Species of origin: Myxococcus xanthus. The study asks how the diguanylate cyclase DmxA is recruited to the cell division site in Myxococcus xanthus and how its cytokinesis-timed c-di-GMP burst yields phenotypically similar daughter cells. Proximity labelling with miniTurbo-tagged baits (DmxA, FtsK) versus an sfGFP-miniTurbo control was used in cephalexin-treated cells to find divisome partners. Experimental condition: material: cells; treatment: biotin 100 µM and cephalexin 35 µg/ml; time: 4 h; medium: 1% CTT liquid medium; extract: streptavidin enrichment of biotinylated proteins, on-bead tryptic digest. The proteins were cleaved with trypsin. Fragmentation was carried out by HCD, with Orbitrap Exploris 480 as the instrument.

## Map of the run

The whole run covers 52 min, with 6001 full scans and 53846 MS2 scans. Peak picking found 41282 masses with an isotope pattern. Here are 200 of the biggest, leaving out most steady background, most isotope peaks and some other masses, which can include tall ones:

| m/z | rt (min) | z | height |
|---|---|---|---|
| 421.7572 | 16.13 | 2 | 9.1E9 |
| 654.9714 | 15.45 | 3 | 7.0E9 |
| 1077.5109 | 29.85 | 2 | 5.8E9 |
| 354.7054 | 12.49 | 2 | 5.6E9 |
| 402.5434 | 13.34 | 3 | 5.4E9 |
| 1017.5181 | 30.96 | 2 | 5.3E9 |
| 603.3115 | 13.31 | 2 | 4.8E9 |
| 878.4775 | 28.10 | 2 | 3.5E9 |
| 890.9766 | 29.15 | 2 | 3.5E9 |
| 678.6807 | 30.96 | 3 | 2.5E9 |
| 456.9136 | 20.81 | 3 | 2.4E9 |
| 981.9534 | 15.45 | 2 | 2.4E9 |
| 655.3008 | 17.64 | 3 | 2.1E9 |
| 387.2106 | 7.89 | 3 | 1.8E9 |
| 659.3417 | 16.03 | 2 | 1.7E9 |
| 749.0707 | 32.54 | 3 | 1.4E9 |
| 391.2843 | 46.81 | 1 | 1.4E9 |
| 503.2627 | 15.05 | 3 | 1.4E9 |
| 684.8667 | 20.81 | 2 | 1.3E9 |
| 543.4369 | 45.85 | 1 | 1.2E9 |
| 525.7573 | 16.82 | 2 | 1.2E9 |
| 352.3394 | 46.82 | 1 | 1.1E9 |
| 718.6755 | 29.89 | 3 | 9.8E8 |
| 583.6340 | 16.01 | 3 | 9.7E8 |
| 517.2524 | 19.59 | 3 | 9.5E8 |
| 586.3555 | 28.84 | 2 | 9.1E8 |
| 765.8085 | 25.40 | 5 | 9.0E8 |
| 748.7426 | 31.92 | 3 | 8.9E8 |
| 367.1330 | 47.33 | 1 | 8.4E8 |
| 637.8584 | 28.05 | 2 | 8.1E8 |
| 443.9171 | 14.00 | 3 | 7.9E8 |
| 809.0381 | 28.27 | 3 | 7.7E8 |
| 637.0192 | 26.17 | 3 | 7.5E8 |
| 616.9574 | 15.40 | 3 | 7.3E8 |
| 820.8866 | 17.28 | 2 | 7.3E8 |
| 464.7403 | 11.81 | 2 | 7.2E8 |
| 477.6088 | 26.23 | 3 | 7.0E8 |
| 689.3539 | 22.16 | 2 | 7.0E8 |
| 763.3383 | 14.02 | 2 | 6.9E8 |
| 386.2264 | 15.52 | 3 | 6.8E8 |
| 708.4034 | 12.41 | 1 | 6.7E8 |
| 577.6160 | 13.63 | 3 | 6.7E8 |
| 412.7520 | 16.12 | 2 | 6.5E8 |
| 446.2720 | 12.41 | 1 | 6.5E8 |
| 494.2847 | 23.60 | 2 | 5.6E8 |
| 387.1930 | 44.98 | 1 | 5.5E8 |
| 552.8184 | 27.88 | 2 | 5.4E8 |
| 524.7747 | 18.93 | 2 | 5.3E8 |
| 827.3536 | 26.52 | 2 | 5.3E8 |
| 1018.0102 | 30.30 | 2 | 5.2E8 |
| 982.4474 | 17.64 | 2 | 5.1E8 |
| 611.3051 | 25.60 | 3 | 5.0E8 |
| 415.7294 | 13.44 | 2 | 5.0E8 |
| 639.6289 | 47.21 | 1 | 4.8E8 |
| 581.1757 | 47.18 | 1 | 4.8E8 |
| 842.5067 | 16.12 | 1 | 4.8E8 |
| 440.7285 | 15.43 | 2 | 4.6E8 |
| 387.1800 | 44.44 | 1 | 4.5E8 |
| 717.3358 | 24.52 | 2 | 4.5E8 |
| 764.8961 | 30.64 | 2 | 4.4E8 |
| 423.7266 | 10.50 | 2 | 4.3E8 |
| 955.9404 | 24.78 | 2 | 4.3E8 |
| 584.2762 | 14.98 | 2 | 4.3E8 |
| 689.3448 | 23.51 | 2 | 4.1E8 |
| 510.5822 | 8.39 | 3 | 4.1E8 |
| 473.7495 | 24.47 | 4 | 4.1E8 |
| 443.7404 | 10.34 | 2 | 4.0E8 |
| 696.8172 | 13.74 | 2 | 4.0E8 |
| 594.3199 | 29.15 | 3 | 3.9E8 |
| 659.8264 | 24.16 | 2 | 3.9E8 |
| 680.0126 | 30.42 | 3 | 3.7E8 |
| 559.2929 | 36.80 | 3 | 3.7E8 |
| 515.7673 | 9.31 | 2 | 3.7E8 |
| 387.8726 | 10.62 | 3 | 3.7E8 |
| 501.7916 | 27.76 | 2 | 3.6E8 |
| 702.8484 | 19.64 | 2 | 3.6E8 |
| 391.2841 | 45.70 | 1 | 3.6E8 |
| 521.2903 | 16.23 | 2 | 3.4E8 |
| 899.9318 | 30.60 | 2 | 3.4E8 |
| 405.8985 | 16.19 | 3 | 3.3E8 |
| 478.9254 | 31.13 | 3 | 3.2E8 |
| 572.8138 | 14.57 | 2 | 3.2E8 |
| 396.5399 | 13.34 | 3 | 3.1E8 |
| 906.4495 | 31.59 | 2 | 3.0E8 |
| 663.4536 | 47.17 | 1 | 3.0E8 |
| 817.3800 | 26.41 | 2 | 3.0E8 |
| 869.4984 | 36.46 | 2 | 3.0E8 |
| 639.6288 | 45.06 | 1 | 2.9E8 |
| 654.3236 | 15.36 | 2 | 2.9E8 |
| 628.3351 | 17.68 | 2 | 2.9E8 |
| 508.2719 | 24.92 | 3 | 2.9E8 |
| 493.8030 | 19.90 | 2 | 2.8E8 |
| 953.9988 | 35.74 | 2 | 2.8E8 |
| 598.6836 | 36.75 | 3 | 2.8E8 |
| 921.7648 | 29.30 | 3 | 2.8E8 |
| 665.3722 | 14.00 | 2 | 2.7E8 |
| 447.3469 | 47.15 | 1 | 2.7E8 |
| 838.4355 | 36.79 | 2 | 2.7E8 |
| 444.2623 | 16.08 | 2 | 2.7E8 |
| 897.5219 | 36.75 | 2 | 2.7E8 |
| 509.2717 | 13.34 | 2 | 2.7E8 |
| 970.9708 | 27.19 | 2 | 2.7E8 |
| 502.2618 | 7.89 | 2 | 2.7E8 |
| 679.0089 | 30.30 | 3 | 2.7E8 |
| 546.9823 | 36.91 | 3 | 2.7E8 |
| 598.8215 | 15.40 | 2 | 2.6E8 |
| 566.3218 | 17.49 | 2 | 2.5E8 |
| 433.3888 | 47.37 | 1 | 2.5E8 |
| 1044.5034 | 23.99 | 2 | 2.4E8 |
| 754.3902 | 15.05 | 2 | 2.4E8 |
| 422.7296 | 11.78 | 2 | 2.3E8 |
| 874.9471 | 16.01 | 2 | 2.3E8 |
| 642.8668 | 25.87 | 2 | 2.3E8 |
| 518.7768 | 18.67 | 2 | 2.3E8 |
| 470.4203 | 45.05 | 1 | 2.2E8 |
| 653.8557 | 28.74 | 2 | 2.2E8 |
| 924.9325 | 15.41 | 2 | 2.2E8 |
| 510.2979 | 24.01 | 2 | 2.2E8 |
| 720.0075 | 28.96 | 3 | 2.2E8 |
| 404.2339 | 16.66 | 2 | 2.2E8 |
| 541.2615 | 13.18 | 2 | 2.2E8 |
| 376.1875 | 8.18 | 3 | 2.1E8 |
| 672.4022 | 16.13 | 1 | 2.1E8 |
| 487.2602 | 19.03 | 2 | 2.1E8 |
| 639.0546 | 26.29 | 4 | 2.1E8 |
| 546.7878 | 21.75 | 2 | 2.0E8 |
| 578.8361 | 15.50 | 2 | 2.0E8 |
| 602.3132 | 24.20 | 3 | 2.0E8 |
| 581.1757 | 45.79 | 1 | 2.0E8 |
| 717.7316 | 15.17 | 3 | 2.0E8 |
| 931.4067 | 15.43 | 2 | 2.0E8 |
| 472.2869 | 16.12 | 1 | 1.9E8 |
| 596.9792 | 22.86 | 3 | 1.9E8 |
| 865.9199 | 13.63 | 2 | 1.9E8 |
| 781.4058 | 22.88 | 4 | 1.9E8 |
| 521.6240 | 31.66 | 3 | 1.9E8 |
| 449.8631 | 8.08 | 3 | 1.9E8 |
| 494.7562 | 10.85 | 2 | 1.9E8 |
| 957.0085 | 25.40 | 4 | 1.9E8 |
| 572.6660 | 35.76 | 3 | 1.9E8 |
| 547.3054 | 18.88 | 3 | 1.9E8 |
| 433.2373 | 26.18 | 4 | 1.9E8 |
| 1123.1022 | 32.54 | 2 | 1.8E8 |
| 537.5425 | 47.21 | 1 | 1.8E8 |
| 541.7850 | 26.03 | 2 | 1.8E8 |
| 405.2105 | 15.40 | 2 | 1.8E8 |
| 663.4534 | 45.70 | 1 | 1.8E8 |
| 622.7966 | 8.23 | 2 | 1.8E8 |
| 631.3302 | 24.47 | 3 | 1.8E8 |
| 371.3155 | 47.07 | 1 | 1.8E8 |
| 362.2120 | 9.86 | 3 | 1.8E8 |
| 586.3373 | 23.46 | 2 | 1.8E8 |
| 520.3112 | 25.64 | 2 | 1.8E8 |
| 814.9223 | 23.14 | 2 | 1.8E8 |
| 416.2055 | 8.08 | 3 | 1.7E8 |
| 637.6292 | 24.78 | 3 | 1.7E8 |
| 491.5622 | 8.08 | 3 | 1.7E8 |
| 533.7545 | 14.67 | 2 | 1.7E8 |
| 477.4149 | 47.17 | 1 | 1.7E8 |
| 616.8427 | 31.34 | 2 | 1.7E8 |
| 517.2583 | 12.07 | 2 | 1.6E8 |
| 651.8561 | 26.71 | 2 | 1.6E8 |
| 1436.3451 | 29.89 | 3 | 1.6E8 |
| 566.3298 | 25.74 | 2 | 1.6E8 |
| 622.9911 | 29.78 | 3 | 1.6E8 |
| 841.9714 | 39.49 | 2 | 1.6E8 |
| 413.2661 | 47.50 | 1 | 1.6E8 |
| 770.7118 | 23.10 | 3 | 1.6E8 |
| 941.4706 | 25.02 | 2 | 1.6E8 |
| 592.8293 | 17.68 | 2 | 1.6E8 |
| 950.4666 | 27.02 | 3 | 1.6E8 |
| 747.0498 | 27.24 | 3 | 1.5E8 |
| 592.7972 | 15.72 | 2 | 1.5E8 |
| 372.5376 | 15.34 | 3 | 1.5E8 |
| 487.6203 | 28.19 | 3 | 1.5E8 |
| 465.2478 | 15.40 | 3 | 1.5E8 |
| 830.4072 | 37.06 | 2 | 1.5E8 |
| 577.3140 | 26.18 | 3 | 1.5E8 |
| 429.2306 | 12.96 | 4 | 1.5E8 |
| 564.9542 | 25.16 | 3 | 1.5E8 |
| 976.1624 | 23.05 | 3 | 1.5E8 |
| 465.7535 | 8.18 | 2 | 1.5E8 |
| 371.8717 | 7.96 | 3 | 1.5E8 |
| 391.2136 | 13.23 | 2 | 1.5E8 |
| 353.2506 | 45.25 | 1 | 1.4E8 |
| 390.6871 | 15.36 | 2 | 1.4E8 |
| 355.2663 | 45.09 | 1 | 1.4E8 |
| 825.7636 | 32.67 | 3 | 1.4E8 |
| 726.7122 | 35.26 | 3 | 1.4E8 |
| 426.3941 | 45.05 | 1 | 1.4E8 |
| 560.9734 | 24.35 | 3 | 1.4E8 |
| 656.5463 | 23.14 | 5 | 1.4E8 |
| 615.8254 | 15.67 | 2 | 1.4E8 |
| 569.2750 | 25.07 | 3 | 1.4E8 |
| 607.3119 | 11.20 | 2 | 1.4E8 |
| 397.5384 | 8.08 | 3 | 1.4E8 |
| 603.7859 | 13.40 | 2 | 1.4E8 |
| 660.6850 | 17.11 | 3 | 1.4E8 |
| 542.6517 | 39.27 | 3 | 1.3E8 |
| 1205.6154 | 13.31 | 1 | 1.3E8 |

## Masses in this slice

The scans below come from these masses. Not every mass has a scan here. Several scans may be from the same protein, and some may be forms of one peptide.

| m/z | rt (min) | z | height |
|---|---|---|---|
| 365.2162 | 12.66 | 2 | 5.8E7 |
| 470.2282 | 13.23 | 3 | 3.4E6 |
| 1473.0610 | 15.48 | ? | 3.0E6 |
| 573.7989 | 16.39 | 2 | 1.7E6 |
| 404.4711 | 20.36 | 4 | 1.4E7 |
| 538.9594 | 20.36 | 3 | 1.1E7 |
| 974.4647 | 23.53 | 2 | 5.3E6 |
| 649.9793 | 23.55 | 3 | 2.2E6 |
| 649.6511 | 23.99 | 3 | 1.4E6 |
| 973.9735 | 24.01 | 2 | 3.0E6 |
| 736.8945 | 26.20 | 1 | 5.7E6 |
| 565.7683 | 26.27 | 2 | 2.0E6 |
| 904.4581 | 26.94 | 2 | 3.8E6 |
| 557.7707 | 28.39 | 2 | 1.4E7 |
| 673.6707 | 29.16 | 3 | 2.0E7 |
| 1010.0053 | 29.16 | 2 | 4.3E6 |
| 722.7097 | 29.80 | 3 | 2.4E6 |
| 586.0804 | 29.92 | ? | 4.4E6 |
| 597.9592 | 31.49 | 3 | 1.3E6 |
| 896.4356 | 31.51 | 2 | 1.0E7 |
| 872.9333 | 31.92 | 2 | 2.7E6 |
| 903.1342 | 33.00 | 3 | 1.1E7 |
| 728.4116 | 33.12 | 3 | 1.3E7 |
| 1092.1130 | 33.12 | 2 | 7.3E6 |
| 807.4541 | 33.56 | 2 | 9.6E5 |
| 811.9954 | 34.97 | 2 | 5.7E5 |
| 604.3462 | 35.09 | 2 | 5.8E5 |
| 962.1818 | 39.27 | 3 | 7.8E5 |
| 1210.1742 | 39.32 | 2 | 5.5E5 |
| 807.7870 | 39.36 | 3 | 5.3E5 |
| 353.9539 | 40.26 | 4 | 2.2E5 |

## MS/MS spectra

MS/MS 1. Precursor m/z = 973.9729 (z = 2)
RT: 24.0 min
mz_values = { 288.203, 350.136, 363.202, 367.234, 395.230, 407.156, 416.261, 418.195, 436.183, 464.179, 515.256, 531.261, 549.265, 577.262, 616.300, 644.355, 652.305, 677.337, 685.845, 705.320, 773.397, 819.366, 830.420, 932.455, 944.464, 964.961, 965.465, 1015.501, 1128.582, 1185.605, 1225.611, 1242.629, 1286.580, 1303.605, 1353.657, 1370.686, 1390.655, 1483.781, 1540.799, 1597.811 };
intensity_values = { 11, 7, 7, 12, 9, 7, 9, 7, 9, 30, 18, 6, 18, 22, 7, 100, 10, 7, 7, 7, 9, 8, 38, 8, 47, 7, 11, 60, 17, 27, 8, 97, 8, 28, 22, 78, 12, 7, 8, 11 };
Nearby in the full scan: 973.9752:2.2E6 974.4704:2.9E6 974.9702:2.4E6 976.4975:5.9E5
Fragment assignments:
y2+ +IR	288.20
y3+ +Q	416.26
y5+ +PM	644.36
y6+ +E	773.40
y7+ +G	830.42
y8+ +N	944.46
y9+ +A	1015.50
y10+ +L	1128.58
y11+ +G	1185.61
y12+ +G	1242.63
y13+ +Q	1370.69
y13++	685.85
y14+ +I	1483.78
y15+ +G	1540.80
y16+ +G	1597.81
b3+ +DAY	350.14
b4+ +G	407.16
b5+ +G	464.18
b6+ +I	577.26
b7+ +Q	705.32
b9+ +GG	819.37
b10+ +L	932.46
b14+	1303.61
y12-NH3+	1225.61
y13-NH3+	1353.66
y13-NH3++	677.34
a5+	436.18
a6+	549.27
parent-H2O++	964.96
parent-NH3++	965.47
Proposed sequence: DAYGGIQGGLANGEPMQIR
Estimated confidence: 0.99
Also possible: none in contention
From: Chorismate synthase (aroC, Q1D6K7)

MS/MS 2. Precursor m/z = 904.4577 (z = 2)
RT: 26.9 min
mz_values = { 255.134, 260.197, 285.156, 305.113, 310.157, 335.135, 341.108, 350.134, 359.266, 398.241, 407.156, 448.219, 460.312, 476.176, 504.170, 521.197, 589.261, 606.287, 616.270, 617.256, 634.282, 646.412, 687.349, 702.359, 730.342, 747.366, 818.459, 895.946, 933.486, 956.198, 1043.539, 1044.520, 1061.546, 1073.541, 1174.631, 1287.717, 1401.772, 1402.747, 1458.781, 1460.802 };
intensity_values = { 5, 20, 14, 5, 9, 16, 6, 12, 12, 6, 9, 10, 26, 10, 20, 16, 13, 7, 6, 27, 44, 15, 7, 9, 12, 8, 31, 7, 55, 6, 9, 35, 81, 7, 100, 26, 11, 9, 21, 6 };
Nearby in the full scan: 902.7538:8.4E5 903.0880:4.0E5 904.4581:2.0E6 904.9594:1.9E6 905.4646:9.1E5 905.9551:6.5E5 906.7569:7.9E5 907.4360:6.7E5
Fragment assignments:
y2+ +IK	260.20
y3+ +V	359.27
y4+ +T	460.31
y6+ +SV	646.41
y8+ +GD	818.46
y9+ +D	933.49
y10+ +Q	1061.55
y11+ +L	1174.63
y12+ +L	1287.72
y14+ +GN	1458.78
b3+ +DAY	350.13
b4+ +G	407.16
b5+ +N	521.20
b6+ +L	634.28
b7+ +L	747.37
y10-H2O+	1043.54
y10-NH3+	1044.52
b5-NH3+	504.17
b6-H2O+	616.27
b6-NH3+	617.26
b7-NH3+	730.34
a6+	606.29
parent-NH3++	895.95
GNL internal	285.16
YGN internal	335.14
GNLL internal	398.24
YGNL internal	448.22
Proposed sequence: DAYGNLLQDGDSVTVIK
Estimated confidence: 0.99
Also possible: none in contention
From: Protein YjdM (BHS09_30820, A0AAE6G503)

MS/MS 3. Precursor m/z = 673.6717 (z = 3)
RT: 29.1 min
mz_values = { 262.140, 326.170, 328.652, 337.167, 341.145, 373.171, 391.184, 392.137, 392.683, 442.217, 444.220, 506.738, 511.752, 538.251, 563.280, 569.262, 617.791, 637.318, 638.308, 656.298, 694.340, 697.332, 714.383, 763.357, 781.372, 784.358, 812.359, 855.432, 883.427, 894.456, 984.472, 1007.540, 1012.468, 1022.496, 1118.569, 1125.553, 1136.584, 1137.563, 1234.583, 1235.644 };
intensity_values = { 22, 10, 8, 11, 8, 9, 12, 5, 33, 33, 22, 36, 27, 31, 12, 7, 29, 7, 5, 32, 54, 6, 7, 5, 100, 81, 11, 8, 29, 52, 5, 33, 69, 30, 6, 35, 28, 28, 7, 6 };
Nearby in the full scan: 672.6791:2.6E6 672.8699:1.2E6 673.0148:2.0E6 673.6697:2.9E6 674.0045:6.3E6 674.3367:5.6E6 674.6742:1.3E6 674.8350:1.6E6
Fragment assignments:
y2+ +DK	262.14
y3+ +E	391.18
y4+ +F	538.25
y5+ +V	637.32
y6+ +G	694.34
y7+ +S	781.37
y8+ +L	894.46
y9+ +I	1007.54
y10+ +E	1136.58
y11+ +V	1235.64
b4+	444.22
b6+ +PD	656.30
b6++	328.65
b7+ +Q	784.36
b7++	392.68
b8+ +V	883.43
b8++	442.22
b9+ +E	1012.47
b9++	506.74
b10+ +I	1125.55
b10++	563.28
y3-H2O+	373.17
y7-H2O+	763.36
y10-H2O+	1118.57
a8+	855.43
a9+	984.47
PDQ internal	341.15
Proposed sequence: ARSEPDQVEILSGVFEDK
Estimated confidence: 0.50
Also possible: ARSEPDQVELLSGVFEDK (prob. 0.50)
From: Chorismate synthase (aroC, Q1D6K7)

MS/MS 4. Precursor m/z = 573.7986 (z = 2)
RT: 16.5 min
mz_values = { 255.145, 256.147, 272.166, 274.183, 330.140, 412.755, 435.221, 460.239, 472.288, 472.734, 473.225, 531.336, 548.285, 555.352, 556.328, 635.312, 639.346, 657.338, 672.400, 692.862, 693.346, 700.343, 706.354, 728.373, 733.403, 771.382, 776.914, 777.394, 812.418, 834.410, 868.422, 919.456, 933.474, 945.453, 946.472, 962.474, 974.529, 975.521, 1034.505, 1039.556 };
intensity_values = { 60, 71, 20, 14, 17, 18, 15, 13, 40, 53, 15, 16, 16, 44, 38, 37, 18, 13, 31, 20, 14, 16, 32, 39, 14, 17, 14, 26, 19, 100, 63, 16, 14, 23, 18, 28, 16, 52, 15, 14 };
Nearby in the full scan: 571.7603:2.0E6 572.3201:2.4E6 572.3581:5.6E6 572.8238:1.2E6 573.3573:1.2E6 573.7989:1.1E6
Fragment assignments:
y4+	548.29
y5+ +S	635.31
y6+ +A	706.35
y7+ +A	777.39
y8+ +G	834.41
y9+ +Q	962.47
y9-NH3+	945.45
y9-H2O++	472.73
y9-NH3++	473.23
Proposed sequence: LAQGAASEMLR
Estimated confidence: 0.99
Also possible: none in contention
From: Peptidase M54 (MXAN_0282, Q1DFL1)

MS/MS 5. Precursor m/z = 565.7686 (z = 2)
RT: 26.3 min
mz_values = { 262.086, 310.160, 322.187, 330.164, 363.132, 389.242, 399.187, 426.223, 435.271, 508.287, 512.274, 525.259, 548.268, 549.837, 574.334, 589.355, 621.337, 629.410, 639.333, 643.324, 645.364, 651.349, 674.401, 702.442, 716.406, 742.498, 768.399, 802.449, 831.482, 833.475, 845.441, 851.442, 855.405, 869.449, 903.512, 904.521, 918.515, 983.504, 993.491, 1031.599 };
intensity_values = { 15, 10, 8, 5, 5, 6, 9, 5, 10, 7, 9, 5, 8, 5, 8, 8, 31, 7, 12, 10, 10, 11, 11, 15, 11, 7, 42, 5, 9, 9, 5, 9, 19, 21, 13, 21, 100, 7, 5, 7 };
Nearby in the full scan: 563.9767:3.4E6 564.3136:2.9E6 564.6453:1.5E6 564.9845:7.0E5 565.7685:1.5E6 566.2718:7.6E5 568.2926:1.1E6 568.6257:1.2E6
Fragment assignments:
y2+ +FR	322.19
y3+ +L	435.27
y5+ +GE	621.34
y6+ +F	768.40
y7+ +T	869.45
y8+ +N	983.50
b2+ +M(ox)N	262.09
b3+ +T	363.13
y7-H2O+	851.44
y7-H2O++	426.22
Proposed sequence: M(ox)NTFGELFR
Estimated confidence: 0.99
Also possible: none in contention
From: Chorismate synthase (aroC, Q1D6K7)
Probable second peptide in the scan: VISELSILEK, charge 2, m/z 565.84; its peaks: y3+ 389.24, y5+ 589.36, y6+ 702.44, y7+ 831.48, y8+ 918.52, y9+ 1031.60

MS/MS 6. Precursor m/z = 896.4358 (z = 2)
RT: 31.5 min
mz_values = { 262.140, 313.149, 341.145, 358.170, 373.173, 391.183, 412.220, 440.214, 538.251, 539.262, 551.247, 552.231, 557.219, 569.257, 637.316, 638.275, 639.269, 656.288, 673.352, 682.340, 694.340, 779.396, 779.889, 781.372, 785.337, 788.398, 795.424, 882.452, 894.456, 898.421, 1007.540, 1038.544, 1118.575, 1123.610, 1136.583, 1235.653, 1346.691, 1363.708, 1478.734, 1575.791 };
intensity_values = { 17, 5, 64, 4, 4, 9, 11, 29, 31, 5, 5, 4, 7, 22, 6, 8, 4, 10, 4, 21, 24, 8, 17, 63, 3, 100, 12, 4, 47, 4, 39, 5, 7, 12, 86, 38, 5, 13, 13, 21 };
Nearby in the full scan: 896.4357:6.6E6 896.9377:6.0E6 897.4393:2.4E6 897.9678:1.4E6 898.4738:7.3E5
Fragment assignments:
y2+ +DK	262.14
y3+ +E	391.18
y4+ +F	538.25
y5+ +V	637.32
y6+ +G	694.34
y7+ +S	781.37
y8+ +L	894.46
y9+ +I	1007.54
y10+ +E	1136.58
y11+ +V	1235.65
y12+ +Q	1363.71
y13+ +D	1478.73
y14+ +P	1575.79
y14++	788.40
b5+	557.22
b6+ +V	656.29
b7+ +E	785.34
b8+ +I	898.42
y3-H2O+	373.17
y10-H2O+	1118.58
y12-NH3+	1346.69
y12-H2O++	673.35
y14-H2O++	779.40
y14-NH3++	779.89
b6-H2O+	638.28
PDQ internal	341.15
PDQV internal	440.21
PDQVE internal	569.26
PDQVEI internal	682.34
Proposed sequence: SEPDQVEILSGVFEDK
Estimated confidence: 0.50
Also possible: SEPDQVELLSGVFEDK (prob. 0.50)
From: Chorismate synthase (aroC, Q1D6K7)

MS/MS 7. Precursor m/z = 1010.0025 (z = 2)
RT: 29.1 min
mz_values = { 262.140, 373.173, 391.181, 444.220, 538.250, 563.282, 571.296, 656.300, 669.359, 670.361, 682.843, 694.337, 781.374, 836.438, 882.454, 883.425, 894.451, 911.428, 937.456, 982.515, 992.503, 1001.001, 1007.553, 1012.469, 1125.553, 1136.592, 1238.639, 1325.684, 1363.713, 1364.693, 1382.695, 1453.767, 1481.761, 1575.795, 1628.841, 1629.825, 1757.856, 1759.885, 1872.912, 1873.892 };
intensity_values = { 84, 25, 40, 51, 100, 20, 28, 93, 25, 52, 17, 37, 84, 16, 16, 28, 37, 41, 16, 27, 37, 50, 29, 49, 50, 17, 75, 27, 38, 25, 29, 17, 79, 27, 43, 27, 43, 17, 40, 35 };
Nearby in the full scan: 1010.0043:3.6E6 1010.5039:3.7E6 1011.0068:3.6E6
Fragment assignments:
y2+ +DK	262.14
y3+ +E	391.18
y4+ +F	538.25
y6+ +GV	694.34
y7+ +S	781.37
y8+ +L	894.45
y9+ +I	1007.55
y10+ +E	1136.59
y12+ +QV	1363.71
y14+ +PD	1575.80
b4+	444.22
b6+ +PD	656.30
b8+ +QV	883.43
b9+ +E	1012.47
b10+ +I	1125.55
b10++	563.28
b11+ +L	1238.64
b12+ +S	1325.68
b13+ +G	1382.70
b14+ +V	1481.76
b15+ +F	1628.84
b16+ +E	1757.86
b17+ +D	1872.91
y3-H2O+	373.17
b13-H2O+	1364.69
b13-H2O++	682.84
a14+	1453.77
parent-H2O++	1001.00
Proposed sequence: ARSEPDQVEILSGVFEDK
Estimated confidence: 0.50
Also possible: ARSEPDQVELLSGVFEDK (prob. 0.50)
From: Chorismate synthase (aroC, Q1D6K7)

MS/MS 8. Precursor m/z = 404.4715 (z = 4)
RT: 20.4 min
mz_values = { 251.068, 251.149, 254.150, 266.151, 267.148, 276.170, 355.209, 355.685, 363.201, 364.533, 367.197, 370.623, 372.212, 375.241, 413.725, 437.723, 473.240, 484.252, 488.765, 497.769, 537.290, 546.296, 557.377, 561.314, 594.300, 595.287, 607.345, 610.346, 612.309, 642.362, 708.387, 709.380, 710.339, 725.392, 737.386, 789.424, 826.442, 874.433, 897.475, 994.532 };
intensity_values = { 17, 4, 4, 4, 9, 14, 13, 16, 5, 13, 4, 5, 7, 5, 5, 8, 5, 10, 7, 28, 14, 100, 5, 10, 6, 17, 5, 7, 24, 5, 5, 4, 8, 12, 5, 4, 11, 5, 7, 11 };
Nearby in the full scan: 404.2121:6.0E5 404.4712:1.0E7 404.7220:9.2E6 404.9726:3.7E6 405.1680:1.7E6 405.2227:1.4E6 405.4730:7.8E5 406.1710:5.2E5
Fragment assignments:
y3+ +HAK	355.21
y4+ +E	484.25
y5+ +Q	612.31
y6+ +L	725.39
y6++	363.20
y7+ +T	826.44
y7++	413.73
y8+ +A	897.48
y9+ +P	994.53
y9++	497.77
y10++ +P	546.30
y10+++	364.53
y11++ +K	610.35
b7+	789.42
y5-H2O+	594.30
y5-NH3+	595.29
y9-H2O++	488.77
y10-H2O++	537.29
PPA internal	266.15
FK internal	276.17
PPAT internal	367.20
Proposed sequence: TFFKPPATLQEHAK
Estimated confidence: 0.99
Also possible: none in contention
From: Chorismate synthase (aroC, Q1D6K7)

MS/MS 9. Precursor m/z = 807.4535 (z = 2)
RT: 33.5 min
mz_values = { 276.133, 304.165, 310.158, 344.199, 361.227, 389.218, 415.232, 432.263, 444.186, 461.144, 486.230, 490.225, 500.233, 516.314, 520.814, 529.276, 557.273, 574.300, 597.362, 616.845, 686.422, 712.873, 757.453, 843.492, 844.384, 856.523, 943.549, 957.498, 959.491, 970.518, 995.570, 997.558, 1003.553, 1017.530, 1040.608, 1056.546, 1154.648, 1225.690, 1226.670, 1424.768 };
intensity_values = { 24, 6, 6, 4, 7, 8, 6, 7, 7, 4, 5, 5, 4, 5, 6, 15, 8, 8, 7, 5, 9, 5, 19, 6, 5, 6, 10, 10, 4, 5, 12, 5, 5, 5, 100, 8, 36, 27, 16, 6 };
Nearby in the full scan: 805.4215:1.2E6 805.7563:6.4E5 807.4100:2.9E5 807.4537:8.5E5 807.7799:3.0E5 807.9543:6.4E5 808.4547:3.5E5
Fragment assignments:
y2+ +ER	304.17
y4+ +LV	516.31
y6+ +GL	686.42
y7+ +A	757.45
y8+ +V	856.52
y9+ +S	943.55
y10+ +P	1040.61
y10++	520.81
y11+ +N	1154.65
y12+ +A	1225.69
b3+ +AFG	276.13
b4+ +L	389.22
b6+ +AN	574.30
b6-NH3+	557.27
Proposed sequence: AFGLANPSVAGLLVER
Estimated confidence: 0.99
Also possible: none in contention
From: ImpG/VasA (BHS09_23835, A0AAE6G320)

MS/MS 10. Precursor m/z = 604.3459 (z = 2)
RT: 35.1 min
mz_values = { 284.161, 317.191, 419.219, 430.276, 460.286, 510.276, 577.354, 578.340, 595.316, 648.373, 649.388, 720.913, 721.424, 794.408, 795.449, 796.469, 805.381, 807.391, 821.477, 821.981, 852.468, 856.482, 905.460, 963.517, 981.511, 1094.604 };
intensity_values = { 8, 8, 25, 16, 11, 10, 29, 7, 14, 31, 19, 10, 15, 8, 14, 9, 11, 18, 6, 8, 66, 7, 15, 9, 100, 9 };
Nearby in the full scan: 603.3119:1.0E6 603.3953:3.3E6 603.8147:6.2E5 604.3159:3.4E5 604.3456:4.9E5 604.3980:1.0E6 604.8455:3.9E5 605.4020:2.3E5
Fragment assignments:
y3+ +AAR	317.19
y4+ +L	430.28
y5+ +F	577.35
y6+ +A	648.37
y7+ +F	795.45
y8+ +G	852.47
y9+ +E	981.51
y10+ +L	1094.60
y9-H2O+	963.52
Proposed sequence: LLEGFAFLAAR
Estimated confidence: 0.99
Also possible: none in contention
From: ImpG/VasA (BHS09_23835, A0AAE6G320)

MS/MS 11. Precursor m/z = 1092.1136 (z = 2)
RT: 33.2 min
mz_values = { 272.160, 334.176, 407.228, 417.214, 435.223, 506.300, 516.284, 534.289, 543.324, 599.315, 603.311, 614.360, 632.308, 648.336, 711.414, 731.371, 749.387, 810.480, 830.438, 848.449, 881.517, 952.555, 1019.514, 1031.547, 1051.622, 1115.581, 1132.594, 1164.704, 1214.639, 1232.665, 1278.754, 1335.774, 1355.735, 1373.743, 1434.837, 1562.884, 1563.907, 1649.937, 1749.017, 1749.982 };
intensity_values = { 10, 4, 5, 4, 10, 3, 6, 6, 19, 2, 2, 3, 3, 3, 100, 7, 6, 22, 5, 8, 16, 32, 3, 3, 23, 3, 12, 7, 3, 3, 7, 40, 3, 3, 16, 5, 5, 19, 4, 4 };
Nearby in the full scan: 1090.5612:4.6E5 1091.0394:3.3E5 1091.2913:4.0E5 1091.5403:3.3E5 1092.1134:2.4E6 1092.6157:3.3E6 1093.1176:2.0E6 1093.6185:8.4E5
Fragment assignments:
y5+	543.32
y6+ +A	614.36
y7+ +P	711.41
y8+ +V	810.48
y9+ +A	881.52
y10+ +A	952.56
y11+ +V	1051.62
y12+ +L	1164.70
y13+ +N	1278.75
y14+ +G	1335.77
y15+ +V	1434.84
y16+ +Q	1562.88
y17+ +S	1649.94
y18+ +V	1749.02
b3+ +TVA	272.16
b4+ +Y	435.22
b5+ +V	534.29
b7+ +SQ	749.39
b8+ +V	848.45
b10+ +GN	1019.51
b11+ +L	1132.59
b14+ +VAA	1373.74
b4-H2O+	417.21
b5-H2O+	516.28
b6-H2O+	603.31
b7-H2O+	731.37
b8-H2O+	830.44
b11-NH3+	1115.58
b12-NH3+	1214.64
b14-H2O+	1355.74
a4+	407.23
a5+	506.30
VAY internal	334.18
Proposed sequence: TVAYVSQVGNLVAAVPAPGLTR
Estimated confidence: 0.99
Also possible: none in contention
From: Chorismate synthase (aroC, Q1D6K7)

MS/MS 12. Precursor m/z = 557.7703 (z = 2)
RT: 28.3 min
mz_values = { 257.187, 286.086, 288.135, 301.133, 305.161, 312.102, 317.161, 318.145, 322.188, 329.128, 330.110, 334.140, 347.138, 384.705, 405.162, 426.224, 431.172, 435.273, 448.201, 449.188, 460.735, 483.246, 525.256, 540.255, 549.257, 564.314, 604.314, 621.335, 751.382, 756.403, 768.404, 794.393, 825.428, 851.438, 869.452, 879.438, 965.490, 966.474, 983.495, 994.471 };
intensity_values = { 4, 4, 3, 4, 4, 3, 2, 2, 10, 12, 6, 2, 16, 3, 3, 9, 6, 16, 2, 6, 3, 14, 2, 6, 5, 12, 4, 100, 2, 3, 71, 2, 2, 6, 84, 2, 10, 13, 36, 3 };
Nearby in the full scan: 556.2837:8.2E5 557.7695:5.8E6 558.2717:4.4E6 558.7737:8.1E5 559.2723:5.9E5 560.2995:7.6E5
Relative to scan 5, the neutral mass is about 16.00 Da lighter. Shared peaks include that scan's y2+, y3+, y5+, y6+, y7+ and y8+. Moved by the same mass: that scan's b3+ to 347.14.
Fragment assignments:
y2+ +FR	322.19
y3+ +L	435.27
y4+ +E	564.31
y5+ +G	621.34
y6+ +F	768.40
y6++	384.71
y7+ +T	869.45
y8+ +N	983.50
b3+ +MNT	347.14
y2-NH3+	305.16
y5-NH3+	604.31
y6-NH3+	751.38
y7-H2O+	851.44
y7-H2O++	426.22
y8-H2O+	965.49
y8-NH3+	966.47
y8-H2O++	483.25
b3-H2O+	329.13
b3-NH3+	330.11
parent-NH3++	549.26
FGE internal	334.14
Proposed sequence: MNTFGELFR
Estimated confidence: 0.99
Also possible: none in contention
From: Chorismate synthase (aroC, Q1D6K7)

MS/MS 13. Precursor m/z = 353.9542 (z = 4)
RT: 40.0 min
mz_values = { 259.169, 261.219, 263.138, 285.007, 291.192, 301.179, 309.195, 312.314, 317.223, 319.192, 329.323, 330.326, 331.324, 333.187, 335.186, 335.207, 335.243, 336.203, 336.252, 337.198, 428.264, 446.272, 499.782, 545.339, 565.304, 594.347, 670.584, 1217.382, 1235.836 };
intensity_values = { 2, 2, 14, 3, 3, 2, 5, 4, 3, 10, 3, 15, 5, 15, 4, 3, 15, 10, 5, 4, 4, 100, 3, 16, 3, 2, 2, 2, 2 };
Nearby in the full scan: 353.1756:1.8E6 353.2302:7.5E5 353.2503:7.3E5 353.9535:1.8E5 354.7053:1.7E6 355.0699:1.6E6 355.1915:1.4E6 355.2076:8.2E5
Fragment assignments: none made
Proposed sequence: no reliable match

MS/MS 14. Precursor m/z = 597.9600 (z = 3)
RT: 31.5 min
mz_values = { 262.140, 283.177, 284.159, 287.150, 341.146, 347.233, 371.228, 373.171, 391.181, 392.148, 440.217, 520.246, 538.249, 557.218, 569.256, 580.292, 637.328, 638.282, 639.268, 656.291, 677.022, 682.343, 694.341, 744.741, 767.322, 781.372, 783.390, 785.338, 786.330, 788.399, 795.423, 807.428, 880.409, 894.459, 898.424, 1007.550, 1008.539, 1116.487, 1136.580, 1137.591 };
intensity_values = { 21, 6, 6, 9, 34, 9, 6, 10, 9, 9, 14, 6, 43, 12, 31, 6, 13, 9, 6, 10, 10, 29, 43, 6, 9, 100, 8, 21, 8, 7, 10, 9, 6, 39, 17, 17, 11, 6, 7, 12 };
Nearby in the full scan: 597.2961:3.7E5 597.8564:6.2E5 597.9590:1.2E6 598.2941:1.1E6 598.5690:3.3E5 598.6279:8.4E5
Fragment assignments:
y2+ +DK	262.14
y3+ +E	391.18
y4+ +F	538.25
y5+ +V	637.33
y6+ +G	694.34
y7+ +S	781.37
y8+ +L	894.46
y9+ +I	1007.55
y10+ +E	1136.58
y14++	788.40
b5+	557.22
b6+ +V	656.29
b7+ +E	785.34
b8+ +I	898.42
y3-H2O+	373.17
y4-H2O+	520.25
b6-H2O+	638.28
b6-NH3+	639.27
b7-H2O+	767.32
b8-H2O+	880.41
PDQ internal	341.15
ILSG internal	371.23
FED internal	392.15
PDQV internal	440.22
PDQVE internal	569.26
PDQVEI internal	682.34
Proposed sequence: SEPDQVEILSGVFEDK
Estimated confidence: 0.50
Also possible: SEPDQVELLSGVFEDK (prob. 0.50)
From: Chorismate synthase (aroC, Q1D6K7)

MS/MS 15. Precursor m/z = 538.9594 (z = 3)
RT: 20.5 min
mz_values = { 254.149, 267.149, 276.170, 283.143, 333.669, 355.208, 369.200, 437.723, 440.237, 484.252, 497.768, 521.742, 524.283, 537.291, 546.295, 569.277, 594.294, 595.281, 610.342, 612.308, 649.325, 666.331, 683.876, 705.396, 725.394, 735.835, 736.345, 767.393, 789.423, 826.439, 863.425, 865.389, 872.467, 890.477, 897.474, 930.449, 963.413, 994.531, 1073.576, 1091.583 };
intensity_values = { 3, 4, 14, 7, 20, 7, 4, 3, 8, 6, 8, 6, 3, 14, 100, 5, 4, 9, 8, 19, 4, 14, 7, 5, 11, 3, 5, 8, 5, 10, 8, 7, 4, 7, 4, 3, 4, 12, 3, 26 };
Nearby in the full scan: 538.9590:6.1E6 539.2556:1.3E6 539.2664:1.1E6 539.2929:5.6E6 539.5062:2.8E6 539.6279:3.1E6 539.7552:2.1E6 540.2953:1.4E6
Same neutral mass as scan 8, at another charge and at about the same time. The peaks in common include scan 8's y5+, y6+, y7+, y8+, y9+, y9++, y10++ and y11++.
Fragment assignments:
y3+ +HAK	355.21
y4+ +E	484.25
y5+ +Q	612.31
y6+ +L	725.39
y7+ +T	826.44
y8+ +A	897.47
y9+ +P	994.53
y9++	497.77
y10+ +P	1091.58
y10++	546.30
y11++ +K	610.34
y12++ +F	683.88
b4+	524.28
b7+ +PPA	789.42
b8+ +T	890.48
y5-H2O+	594.29
y5-NH3+	595.28
y8-H2O++	440.24
y10-H2O+	1073.58
y10-H2O++	537.29
b8-H2O+	872.47
FK internal	276.17
Proposed sequence: TFFKPPATLQEHAK
Estimated confidence: 0.99
Also possible: none in contention
From: Chorismate synthase (aroC, Q1D6K7)

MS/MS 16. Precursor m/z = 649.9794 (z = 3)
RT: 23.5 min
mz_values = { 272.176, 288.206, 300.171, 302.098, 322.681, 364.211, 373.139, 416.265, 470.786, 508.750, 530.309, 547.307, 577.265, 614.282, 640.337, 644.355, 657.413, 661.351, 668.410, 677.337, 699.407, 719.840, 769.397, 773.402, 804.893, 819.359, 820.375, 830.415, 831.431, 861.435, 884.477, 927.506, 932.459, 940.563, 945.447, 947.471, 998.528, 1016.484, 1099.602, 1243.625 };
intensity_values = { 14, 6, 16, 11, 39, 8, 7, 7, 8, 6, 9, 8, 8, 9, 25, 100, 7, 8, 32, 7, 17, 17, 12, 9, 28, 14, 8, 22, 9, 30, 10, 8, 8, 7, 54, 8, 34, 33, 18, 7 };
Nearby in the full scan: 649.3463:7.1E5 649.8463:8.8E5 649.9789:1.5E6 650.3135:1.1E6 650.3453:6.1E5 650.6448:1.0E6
Against scan 1, this peptide measures about 0.99 Da heavier. The peaks in common include that scan's b6+, b9+, b10+, y2+, y3+, y5+, y6+ and y7+. Shifted by that mass: scan 1's y8+ to 945.45, y9+ to 1016.48, y12+ to 1243.63.
Fragment assignments:
y2+ +IR	288.21
y3+ +Q	416.27
y4+ +M	547.31
y5+ +P	644.36
y5++	322.68
y6+ +E	773.40
y7+ +G	830.42
y8+ +N(deam)	945.45
y9+ +A	1016.48
y9++	508.75
y12+ +GGL	1243.63
b6+	577.27
b9+ +QGG	819.36
b10+ +L	932.46
y13-H2O++	677.34
N(deam)GE internal	302.10
AN(deam)GE internal	373.14
Proposed sequence: DAYGGIQGGLAN(deam)GEPMQIR
Estimated confidence: 0.99
Also possible: none in contention
From: Chorismate synthase (aroC, Q1D6K7)

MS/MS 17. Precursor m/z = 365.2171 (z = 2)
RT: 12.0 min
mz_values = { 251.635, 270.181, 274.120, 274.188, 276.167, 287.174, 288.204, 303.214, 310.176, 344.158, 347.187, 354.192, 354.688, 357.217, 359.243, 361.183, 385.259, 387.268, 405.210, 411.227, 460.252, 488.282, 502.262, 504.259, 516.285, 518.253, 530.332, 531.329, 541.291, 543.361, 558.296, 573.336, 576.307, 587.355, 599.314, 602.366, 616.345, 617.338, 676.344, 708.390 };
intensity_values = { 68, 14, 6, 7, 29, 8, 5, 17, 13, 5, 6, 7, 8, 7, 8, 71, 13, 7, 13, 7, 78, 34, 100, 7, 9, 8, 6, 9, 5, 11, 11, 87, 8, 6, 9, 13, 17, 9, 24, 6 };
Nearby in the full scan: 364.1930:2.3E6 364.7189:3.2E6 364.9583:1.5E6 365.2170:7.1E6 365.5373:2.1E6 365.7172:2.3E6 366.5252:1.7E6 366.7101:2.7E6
Fragment assignments: none made
Proposed sequence: unassigned

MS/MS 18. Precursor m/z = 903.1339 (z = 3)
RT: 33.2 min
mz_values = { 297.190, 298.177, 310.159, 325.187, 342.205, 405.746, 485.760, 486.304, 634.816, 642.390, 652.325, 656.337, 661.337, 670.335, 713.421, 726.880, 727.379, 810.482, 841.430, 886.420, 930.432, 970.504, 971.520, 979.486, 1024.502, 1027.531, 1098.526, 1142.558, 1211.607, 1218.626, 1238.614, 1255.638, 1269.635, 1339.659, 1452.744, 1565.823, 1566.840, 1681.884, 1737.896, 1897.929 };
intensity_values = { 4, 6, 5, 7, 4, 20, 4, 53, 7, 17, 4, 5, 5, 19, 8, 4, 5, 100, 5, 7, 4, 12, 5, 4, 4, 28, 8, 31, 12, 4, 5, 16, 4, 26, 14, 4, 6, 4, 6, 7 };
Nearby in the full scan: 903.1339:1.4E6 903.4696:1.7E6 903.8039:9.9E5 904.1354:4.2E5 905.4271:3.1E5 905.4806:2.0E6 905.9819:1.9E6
Fragment assignments:
y4+	486.30
y6+ +GV	642.39
y7+ +A	713.42
y8+ +P	810.48
y8++	405.75
y9+ +C(cam)	970.50
y9++	485.76
y10+ +G	1027.53
y11+ +D	1142.56
y12+ +L	1255.64
b9+	930.43
b11+ +PA	1098.53
b12+ +L	1211.61
b13++ +G	634.82
b14+ +A	1339.66
b14++	670.34
b15+ +I	1452.74
b15++	726.88
b16+ +L	1565.82
b18+ +DG	1737.90
b19+ +C(cam)	1897.93
y12-NH3+	1238.61
b3-H2O+	298.18
b14-H2O++	661.34
b21-H2O++	1024.50
PAGV internal	325.19
b15++ 13C	727.38
Proposed sequence: LTTFGESHGPALGAILDGC(cam)PAGVPLTR
Estimated confidence: 0.99
Also possible: none in contention
From: Chorismate synthase (aroC, Q1D6K7)

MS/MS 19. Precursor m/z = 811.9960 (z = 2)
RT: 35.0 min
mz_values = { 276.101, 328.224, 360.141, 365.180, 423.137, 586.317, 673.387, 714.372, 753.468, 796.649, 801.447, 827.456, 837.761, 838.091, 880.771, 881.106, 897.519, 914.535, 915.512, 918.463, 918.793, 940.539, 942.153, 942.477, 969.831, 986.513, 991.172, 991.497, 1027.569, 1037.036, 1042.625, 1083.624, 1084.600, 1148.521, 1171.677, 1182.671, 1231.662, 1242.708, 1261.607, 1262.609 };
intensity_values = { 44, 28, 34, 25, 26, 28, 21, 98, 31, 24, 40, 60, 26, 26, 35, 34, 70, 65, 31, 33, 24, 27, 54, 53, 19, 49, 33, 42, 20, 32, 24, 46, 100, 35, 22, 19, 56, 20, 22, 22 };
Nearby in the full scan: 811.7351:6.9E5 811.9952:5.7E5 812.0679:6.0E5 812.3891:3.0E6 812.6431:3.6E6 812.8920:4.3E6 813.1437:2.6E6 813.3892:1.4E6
Fragment assignments:
y7+	753.47
y9+ +GS	897.52
y11+ +SV	1083.62
y12+ +V	1182.67
b3+ +TLL	328.22
Proposed sequence: TLLLVSVGSPPASLLR
Estimated confidence: 0.90
Also possible: none in contention
From: Peptidase M54 (MXAN_0282, Q1DFL1)
Probable second peptide in the scan: M(ox)QM(ox)ALESVDHTAASIEEEAEKIQANELVK, charge 4, m/z 812.39; its peaks: b2+ 276.10, b3+ 423.14, y6+ 673.39, y7+ 801.45, y8+ 914.54, y9+ 1042.63, y10+ 1171.68, y11+ 1242.71

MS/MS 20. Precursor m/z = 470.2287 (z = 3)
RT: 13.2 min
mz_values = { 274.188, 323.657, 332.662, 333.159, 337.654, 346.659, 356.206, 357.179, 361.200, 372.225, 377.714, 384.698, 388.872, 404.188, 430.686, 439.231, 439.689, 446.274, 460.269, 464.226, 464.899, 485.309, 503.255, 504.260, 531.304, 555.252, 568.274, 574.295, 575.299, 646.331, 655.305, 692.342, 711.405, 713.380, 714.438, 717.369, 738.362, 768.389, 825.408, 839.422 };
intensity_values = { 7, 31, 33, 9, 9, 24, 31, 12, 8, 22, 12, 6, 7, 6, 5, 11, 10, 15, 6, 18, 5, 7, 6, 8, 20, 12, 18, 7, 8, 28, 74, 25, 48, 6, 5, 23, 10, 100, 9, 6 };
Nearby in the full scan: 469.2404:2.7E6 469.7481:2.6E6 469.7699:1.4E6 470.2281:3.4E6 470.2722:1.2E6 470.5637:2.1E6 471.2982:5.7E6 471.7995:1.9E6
Fragment assignments:
y2+ +WR	361.20
y3+ +V	460.27
y4+ +A	531.30
y5+ +D	646.33
y6+ +A	717.37
y10+++	388.87
b5+	555.25
b6++ +H	346.66
b8++ +AD	439.69
y10-NH3++	574.30
b6-H2O++	337.65
b8-H2O++	430.69
parent-H2O+++	464.23
ADAV internal	357.18
Proposed sequence: EDRPGHADAVWR
Estimated confidence: 0.99
Also possible: none in contention
From: Chorismate synthase (aroC, Q1D6K7)

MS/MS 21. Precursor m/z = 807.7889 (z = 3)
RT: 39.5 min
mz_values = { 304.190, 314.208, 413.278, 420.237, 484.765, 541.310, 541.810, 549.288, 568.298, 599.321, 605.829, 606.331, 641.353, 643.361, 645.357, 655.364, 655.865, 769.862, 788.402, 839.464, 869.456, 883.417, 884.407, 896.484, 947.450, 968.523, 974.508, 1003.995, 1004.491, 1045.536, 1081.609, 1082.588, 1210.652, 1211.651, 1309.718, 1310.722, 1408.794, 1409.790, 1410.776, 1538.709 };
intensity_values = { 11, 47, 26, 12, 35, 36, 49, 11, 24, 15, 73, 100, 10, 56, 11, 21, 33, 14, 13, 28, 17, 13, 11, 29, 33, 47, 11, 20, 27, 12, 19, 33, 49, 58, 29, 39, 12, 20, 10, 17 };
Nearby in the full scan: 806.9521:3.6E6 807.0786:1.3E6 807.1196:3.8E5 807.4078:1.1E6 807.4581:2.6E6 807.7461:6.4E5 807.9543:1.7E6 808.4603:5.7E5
Fragment assignments:
y5+	645.36
y7+ +PP	839.46
y7++	420.24
y8+ +G	896.48
Proposed sequence: IAQALGSIGAVTGVVWGPPDLLER isolated at M+2
Estimated confidence: 0.60
Also possible: none in contention
From: Chorismate synthase (aroC, Q1D6K7), if the peptide is right

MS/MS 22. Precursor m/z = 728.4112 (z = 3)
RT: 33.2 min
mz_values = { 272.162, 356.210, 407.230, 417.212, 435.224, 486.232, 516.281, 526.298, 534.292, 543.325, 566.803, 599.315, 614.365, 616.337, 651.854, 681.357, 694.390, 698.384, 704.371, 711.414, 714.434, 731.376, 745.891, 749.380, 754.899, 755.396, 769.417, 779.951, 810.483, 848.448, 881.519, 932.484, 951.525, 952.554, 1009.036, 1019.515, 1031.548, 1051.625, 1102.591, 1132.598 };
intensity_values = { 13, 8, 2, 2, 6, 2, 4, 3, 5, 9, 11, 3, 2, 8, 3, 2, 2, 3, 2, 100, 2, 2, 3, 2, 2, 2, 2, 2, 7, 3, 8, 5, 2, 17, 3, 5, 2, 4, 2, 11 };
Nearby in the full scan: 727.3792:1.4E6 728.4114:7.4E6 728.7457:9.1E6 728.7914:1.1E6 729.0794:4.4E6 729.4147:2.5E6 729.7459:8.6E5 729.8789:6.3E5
The same neutral mass as scan 11, in a different charge state and at about the same time. Shared peaks include scan 11's b11+, y5+, y6+, y7+, y8+, y9+, y10+ and y11+.
Fragment assignments:
y5+	543.33
y6+ +A	614.37
y7+ +P	711.41
y7++	356.21
y8+ +V	810.48
y9+ +A	881.52
y10+ +A	952.55
y11+ +V	1051.63
b3+ +TVA	272.16
b4+ +Y	435.22
b5+ +V	534.29
b7+ +SQ	749.38
b8+ +V	848.45
b10+ +GN	1019.52
b11+ +L	1132.60
y5-NH3+	526.30
y7-NH3+	694.39
b4-H2O+	417.21
b5-H2O+	516.28
b7-H2O+	731.38
a4+	407.23
Proposed sequence: TVAYVSQVGNLVAAVPAPGLTR
Estimated confidence: 0.99
Also possible: none in contention
From: Chorismate synthase (aroC, Q1D6K7)

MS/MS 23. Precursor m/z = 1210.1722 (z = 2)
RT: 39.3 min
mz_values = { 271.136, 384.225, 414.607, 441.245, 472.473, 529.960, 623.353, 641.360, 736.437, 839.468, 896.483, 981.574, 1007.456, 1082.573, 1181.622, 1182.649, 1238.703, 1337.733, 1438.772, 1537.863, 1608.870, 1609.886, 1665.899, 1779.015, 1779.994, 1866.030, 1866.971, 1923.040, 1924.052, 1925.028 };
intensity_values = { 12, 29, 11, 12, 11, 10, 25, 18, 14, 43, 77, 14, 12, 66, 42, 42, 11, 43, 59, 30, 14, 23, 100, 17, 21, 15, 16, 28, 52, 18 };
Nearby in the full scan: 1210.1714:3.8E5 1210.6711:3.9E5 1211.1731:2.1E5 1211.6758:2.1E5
Fragment assignments:
y7+	839.47
y8+ +G	896.48
y9+ +W	1082.57
y10+ +V	1181.62
y12+ +GV	1337.73
y13+ +T	1438.77
y14+ +V	1537.86
y15+ +A	1608.87
y16+ +G	1665.90
y17+ +I	1779.02
y18+ +S	1866.03
y19+ +G	1923.04
b4+	384.23
b7+ +LGS	641.36
b11+	981.57
b14+ +TGV	1238.70
b7-H2O+	623.35
b8-H2O+	736.44
y15+ 13C	1609.89
y19+ 13C	1924.05
Proposed sequence: IAQALGSIGAVTGVVWGPPDLLER
Estimated confidence: 0.99
Also possible: none in contention
From: Chorismate synthase (aroC, Q1D6K7)

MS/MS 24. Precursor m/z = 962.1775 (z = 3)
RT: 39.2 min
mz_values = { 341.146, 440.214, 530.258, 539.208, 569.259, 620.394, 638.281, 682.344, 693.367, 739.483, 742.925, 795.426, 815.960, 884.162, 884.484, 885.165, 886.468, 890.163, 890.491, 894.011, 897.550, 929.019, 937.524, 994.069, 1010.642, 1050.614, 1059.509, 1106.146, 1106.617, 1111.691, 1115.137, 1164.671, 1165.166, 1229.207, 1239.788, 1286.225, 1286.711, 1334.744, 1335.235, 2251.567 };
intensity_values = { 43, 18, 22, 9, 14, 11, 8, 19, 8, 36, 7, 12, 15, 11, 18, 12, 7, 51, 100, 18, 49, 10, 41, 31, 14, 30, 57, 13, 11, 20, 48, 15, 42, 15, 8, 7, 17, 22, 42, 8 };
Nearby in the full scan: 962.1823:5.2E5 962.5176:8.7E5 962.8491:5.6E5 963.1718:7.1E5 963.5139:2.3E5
Fragment assignments:
y7+	739.48
y9+ +GT	897.55
y10+ +L	1010.64
y11+ +T	1111.69
y12+ +K	1239.79
y12++	620.39
y15++ +FED	815.96
y17++ +GV	894.01
y18++ +S	937.52
y19++ +L	994.07
y20++ +I	1050.61
y21++ +E	1115.14
y22++ +V	1164.67
y24++ +DQ	1286.23
y25++ +P	1334.74
y25+++	890.16
y18-NH3++	929.02
y21-NH3++	1106.62
b5-H2O+	539.21
b6-H2O+	638.28
PDQ internal	341.15
PDQV internal	440.21
PDQVE internal	569.26
PDQVEI internal	682.34
y25+++ 13C	890.49
y25++ 13C	1335.24
Proposed sequence: SEPDQVEILSGVFEDKTLGTPIAAIVR
Estimated confidence: 0.50
Also possible: SEPDQVELLSGVFEDKTLGTPIAAIVR (prob. 0.50)
From: Chorismate synthase (aroC, Q1D6K7)

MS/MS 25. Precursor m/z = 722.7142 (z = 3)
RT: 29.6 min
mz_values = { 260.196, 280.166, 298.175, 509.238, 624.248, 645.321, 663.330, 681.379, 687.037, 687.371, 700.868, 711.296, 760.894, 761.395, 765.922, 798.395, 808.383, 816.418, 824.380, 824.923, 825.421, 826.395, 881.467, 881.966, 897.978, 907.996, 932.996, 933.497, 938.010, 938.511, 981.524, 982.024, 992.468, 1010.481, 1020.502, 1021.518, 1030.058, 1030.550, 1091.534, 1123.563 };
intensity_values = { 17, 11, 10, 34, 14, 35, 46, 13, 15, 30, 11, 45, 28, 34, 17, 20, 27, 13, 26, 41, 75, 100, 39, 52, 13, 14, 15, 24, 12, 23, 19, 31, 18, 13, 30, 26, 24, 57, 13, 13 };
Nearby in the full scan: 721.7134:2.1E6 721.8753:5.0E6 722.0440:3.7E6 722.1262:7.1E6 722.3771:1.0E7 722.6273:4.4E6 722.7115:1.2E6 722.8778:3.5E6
Fragment assignments:
y2+ +LK	260.20
y14++	765.92
y17++ +GNL	908.00
y13-NH3++	700.87
Proposed sequence: DAYGNLLQDGDSVTVIKDLK isolated at M+2
Estimated confidence: 0.60
Also possible: none in contention
From: Protein YjdM (BHS09_30820, A0AAE6G503), if the peptide is right

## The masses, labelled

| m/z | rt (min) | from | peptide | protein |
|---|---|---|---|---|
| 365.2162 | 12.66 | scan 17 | unlabelled | - |
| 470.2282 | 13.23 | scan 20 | EDRPGHADAVWR | aroC |
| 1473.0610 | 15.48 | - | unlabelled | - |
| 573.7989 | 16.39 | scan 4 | LAQGAASEMLR | Peptidase M54 (Q1DFL1) |
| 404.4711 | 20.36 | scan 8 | TFFKPPATLQEHAK | aroC |
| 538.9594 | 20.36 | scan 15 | TFFKPPATLQEHAK | aroC |
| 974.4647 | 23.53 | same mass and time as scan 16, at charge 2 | DAYGGIQGGLAN(deam)GEPMQIR | aroC |
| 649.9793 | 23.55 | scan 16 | DAYGGIQGGLAN(deam)GEPMQIR | aroC |
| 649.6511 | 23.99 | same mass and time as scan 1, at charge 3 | DAYGGIQGGLANGEPMQIR | aroC |
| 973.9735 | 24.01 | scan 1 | DAYGGIQGGLANGEPMQIR | aroC |
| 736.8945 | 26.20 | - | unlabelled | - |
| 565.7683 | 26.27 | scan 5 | M(ox)NTFGELFR | aroC |
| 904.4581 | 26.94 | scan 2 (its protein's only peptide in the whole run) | DAYGNLLQDGDSVTVIK | Protein YjdM (A0AAE6G503) (rests on one peptide) |
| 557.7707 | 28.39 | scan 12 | MNTFGELFR | aroC |
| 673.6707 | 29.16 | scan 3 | ARSEPDQVEILSGVFEDK (I or L uncertain) | aroC |
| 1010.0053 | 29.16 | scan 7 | ARSEPDQVEILSGVFEDK (I or L uncertain) | aroC |
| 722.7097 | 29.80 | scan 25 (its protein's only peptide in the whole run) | DAYGNLLQDGDSVTVIKDLK isolated at M+2 (uncertain) | Protein YjdM (A0AAE6G503), if the peptide is right (rests on one peptide) |
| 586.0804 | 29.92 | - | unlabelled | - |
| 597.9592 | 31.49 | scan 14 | SEPDQVEILSGVFEDK (I or L uncertain) | aroC |
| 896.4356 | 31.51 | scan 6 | SEPDQVEILSGVFEDK (I or L uncertain) | aroC |
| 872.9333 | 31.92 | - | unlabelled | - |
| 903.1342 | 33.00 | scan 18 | LTTFGESHGPALGAILDGC(cam)PAGVPLTR | aroC |
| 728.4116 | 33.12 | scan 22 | TVAYVSQVGNLVAAVPAPGLTR | aroC |
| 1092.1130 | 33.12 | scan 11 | TVAYVSQVGNLVAAVPAPGLTR | aroC |
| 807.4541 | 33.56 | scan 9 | AFGLANPSVAGLLVER | ImpG/VasA (A0AAE6G320) |
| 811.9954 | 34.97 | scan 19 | TLLLVSVGSPPASLLR | Peptidase M54 (Q1DFL1) |
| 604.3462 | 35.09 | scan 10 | LLEGFAFLAAR | ImpG/VasA (A0AAE6G320) |
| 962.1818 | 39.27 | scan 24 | SEPDQVEILSGVFEDKTLGTPIAAIVR (I or L uncertain) | aroC |
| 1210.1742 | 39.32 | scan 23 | IAQALGSIGAVTGVVWGPPDLLER | aroC |
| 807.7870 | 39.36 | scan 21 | IAQALGSIGAVTGVVWGPPDLLER isolated at M+2 (uncertain) | aroC, if the peptide is right |
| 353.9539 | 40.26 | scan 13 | unlabelled | - |

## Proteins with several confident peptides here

- Scans 1, 3, 5, 6, 7, 8, 11, 12, 14, 15, 16, 18, 20, 22, 23 and 24: 10 peptides of Chorismate synthase (aroC, Q1D6K7). These scans cover residues 1-36, 56-84, 99-110, 152-173, 233-256 and 269-301 of its 339 residues. Scan 21 may belong here too.
- Scans 4 and 19: 2 peptides of Peptidase M54 (MXAN_0282, Q1DFL1). These scans cover residues 5-20 and 109-119 of its 175 residues.
- Scans 9 and 10: 2 peptides of ImpG/VasA (BHS09_23835, A0AAE6G320). These scans cover residues 19-34 and 43-53 of its 583 residues.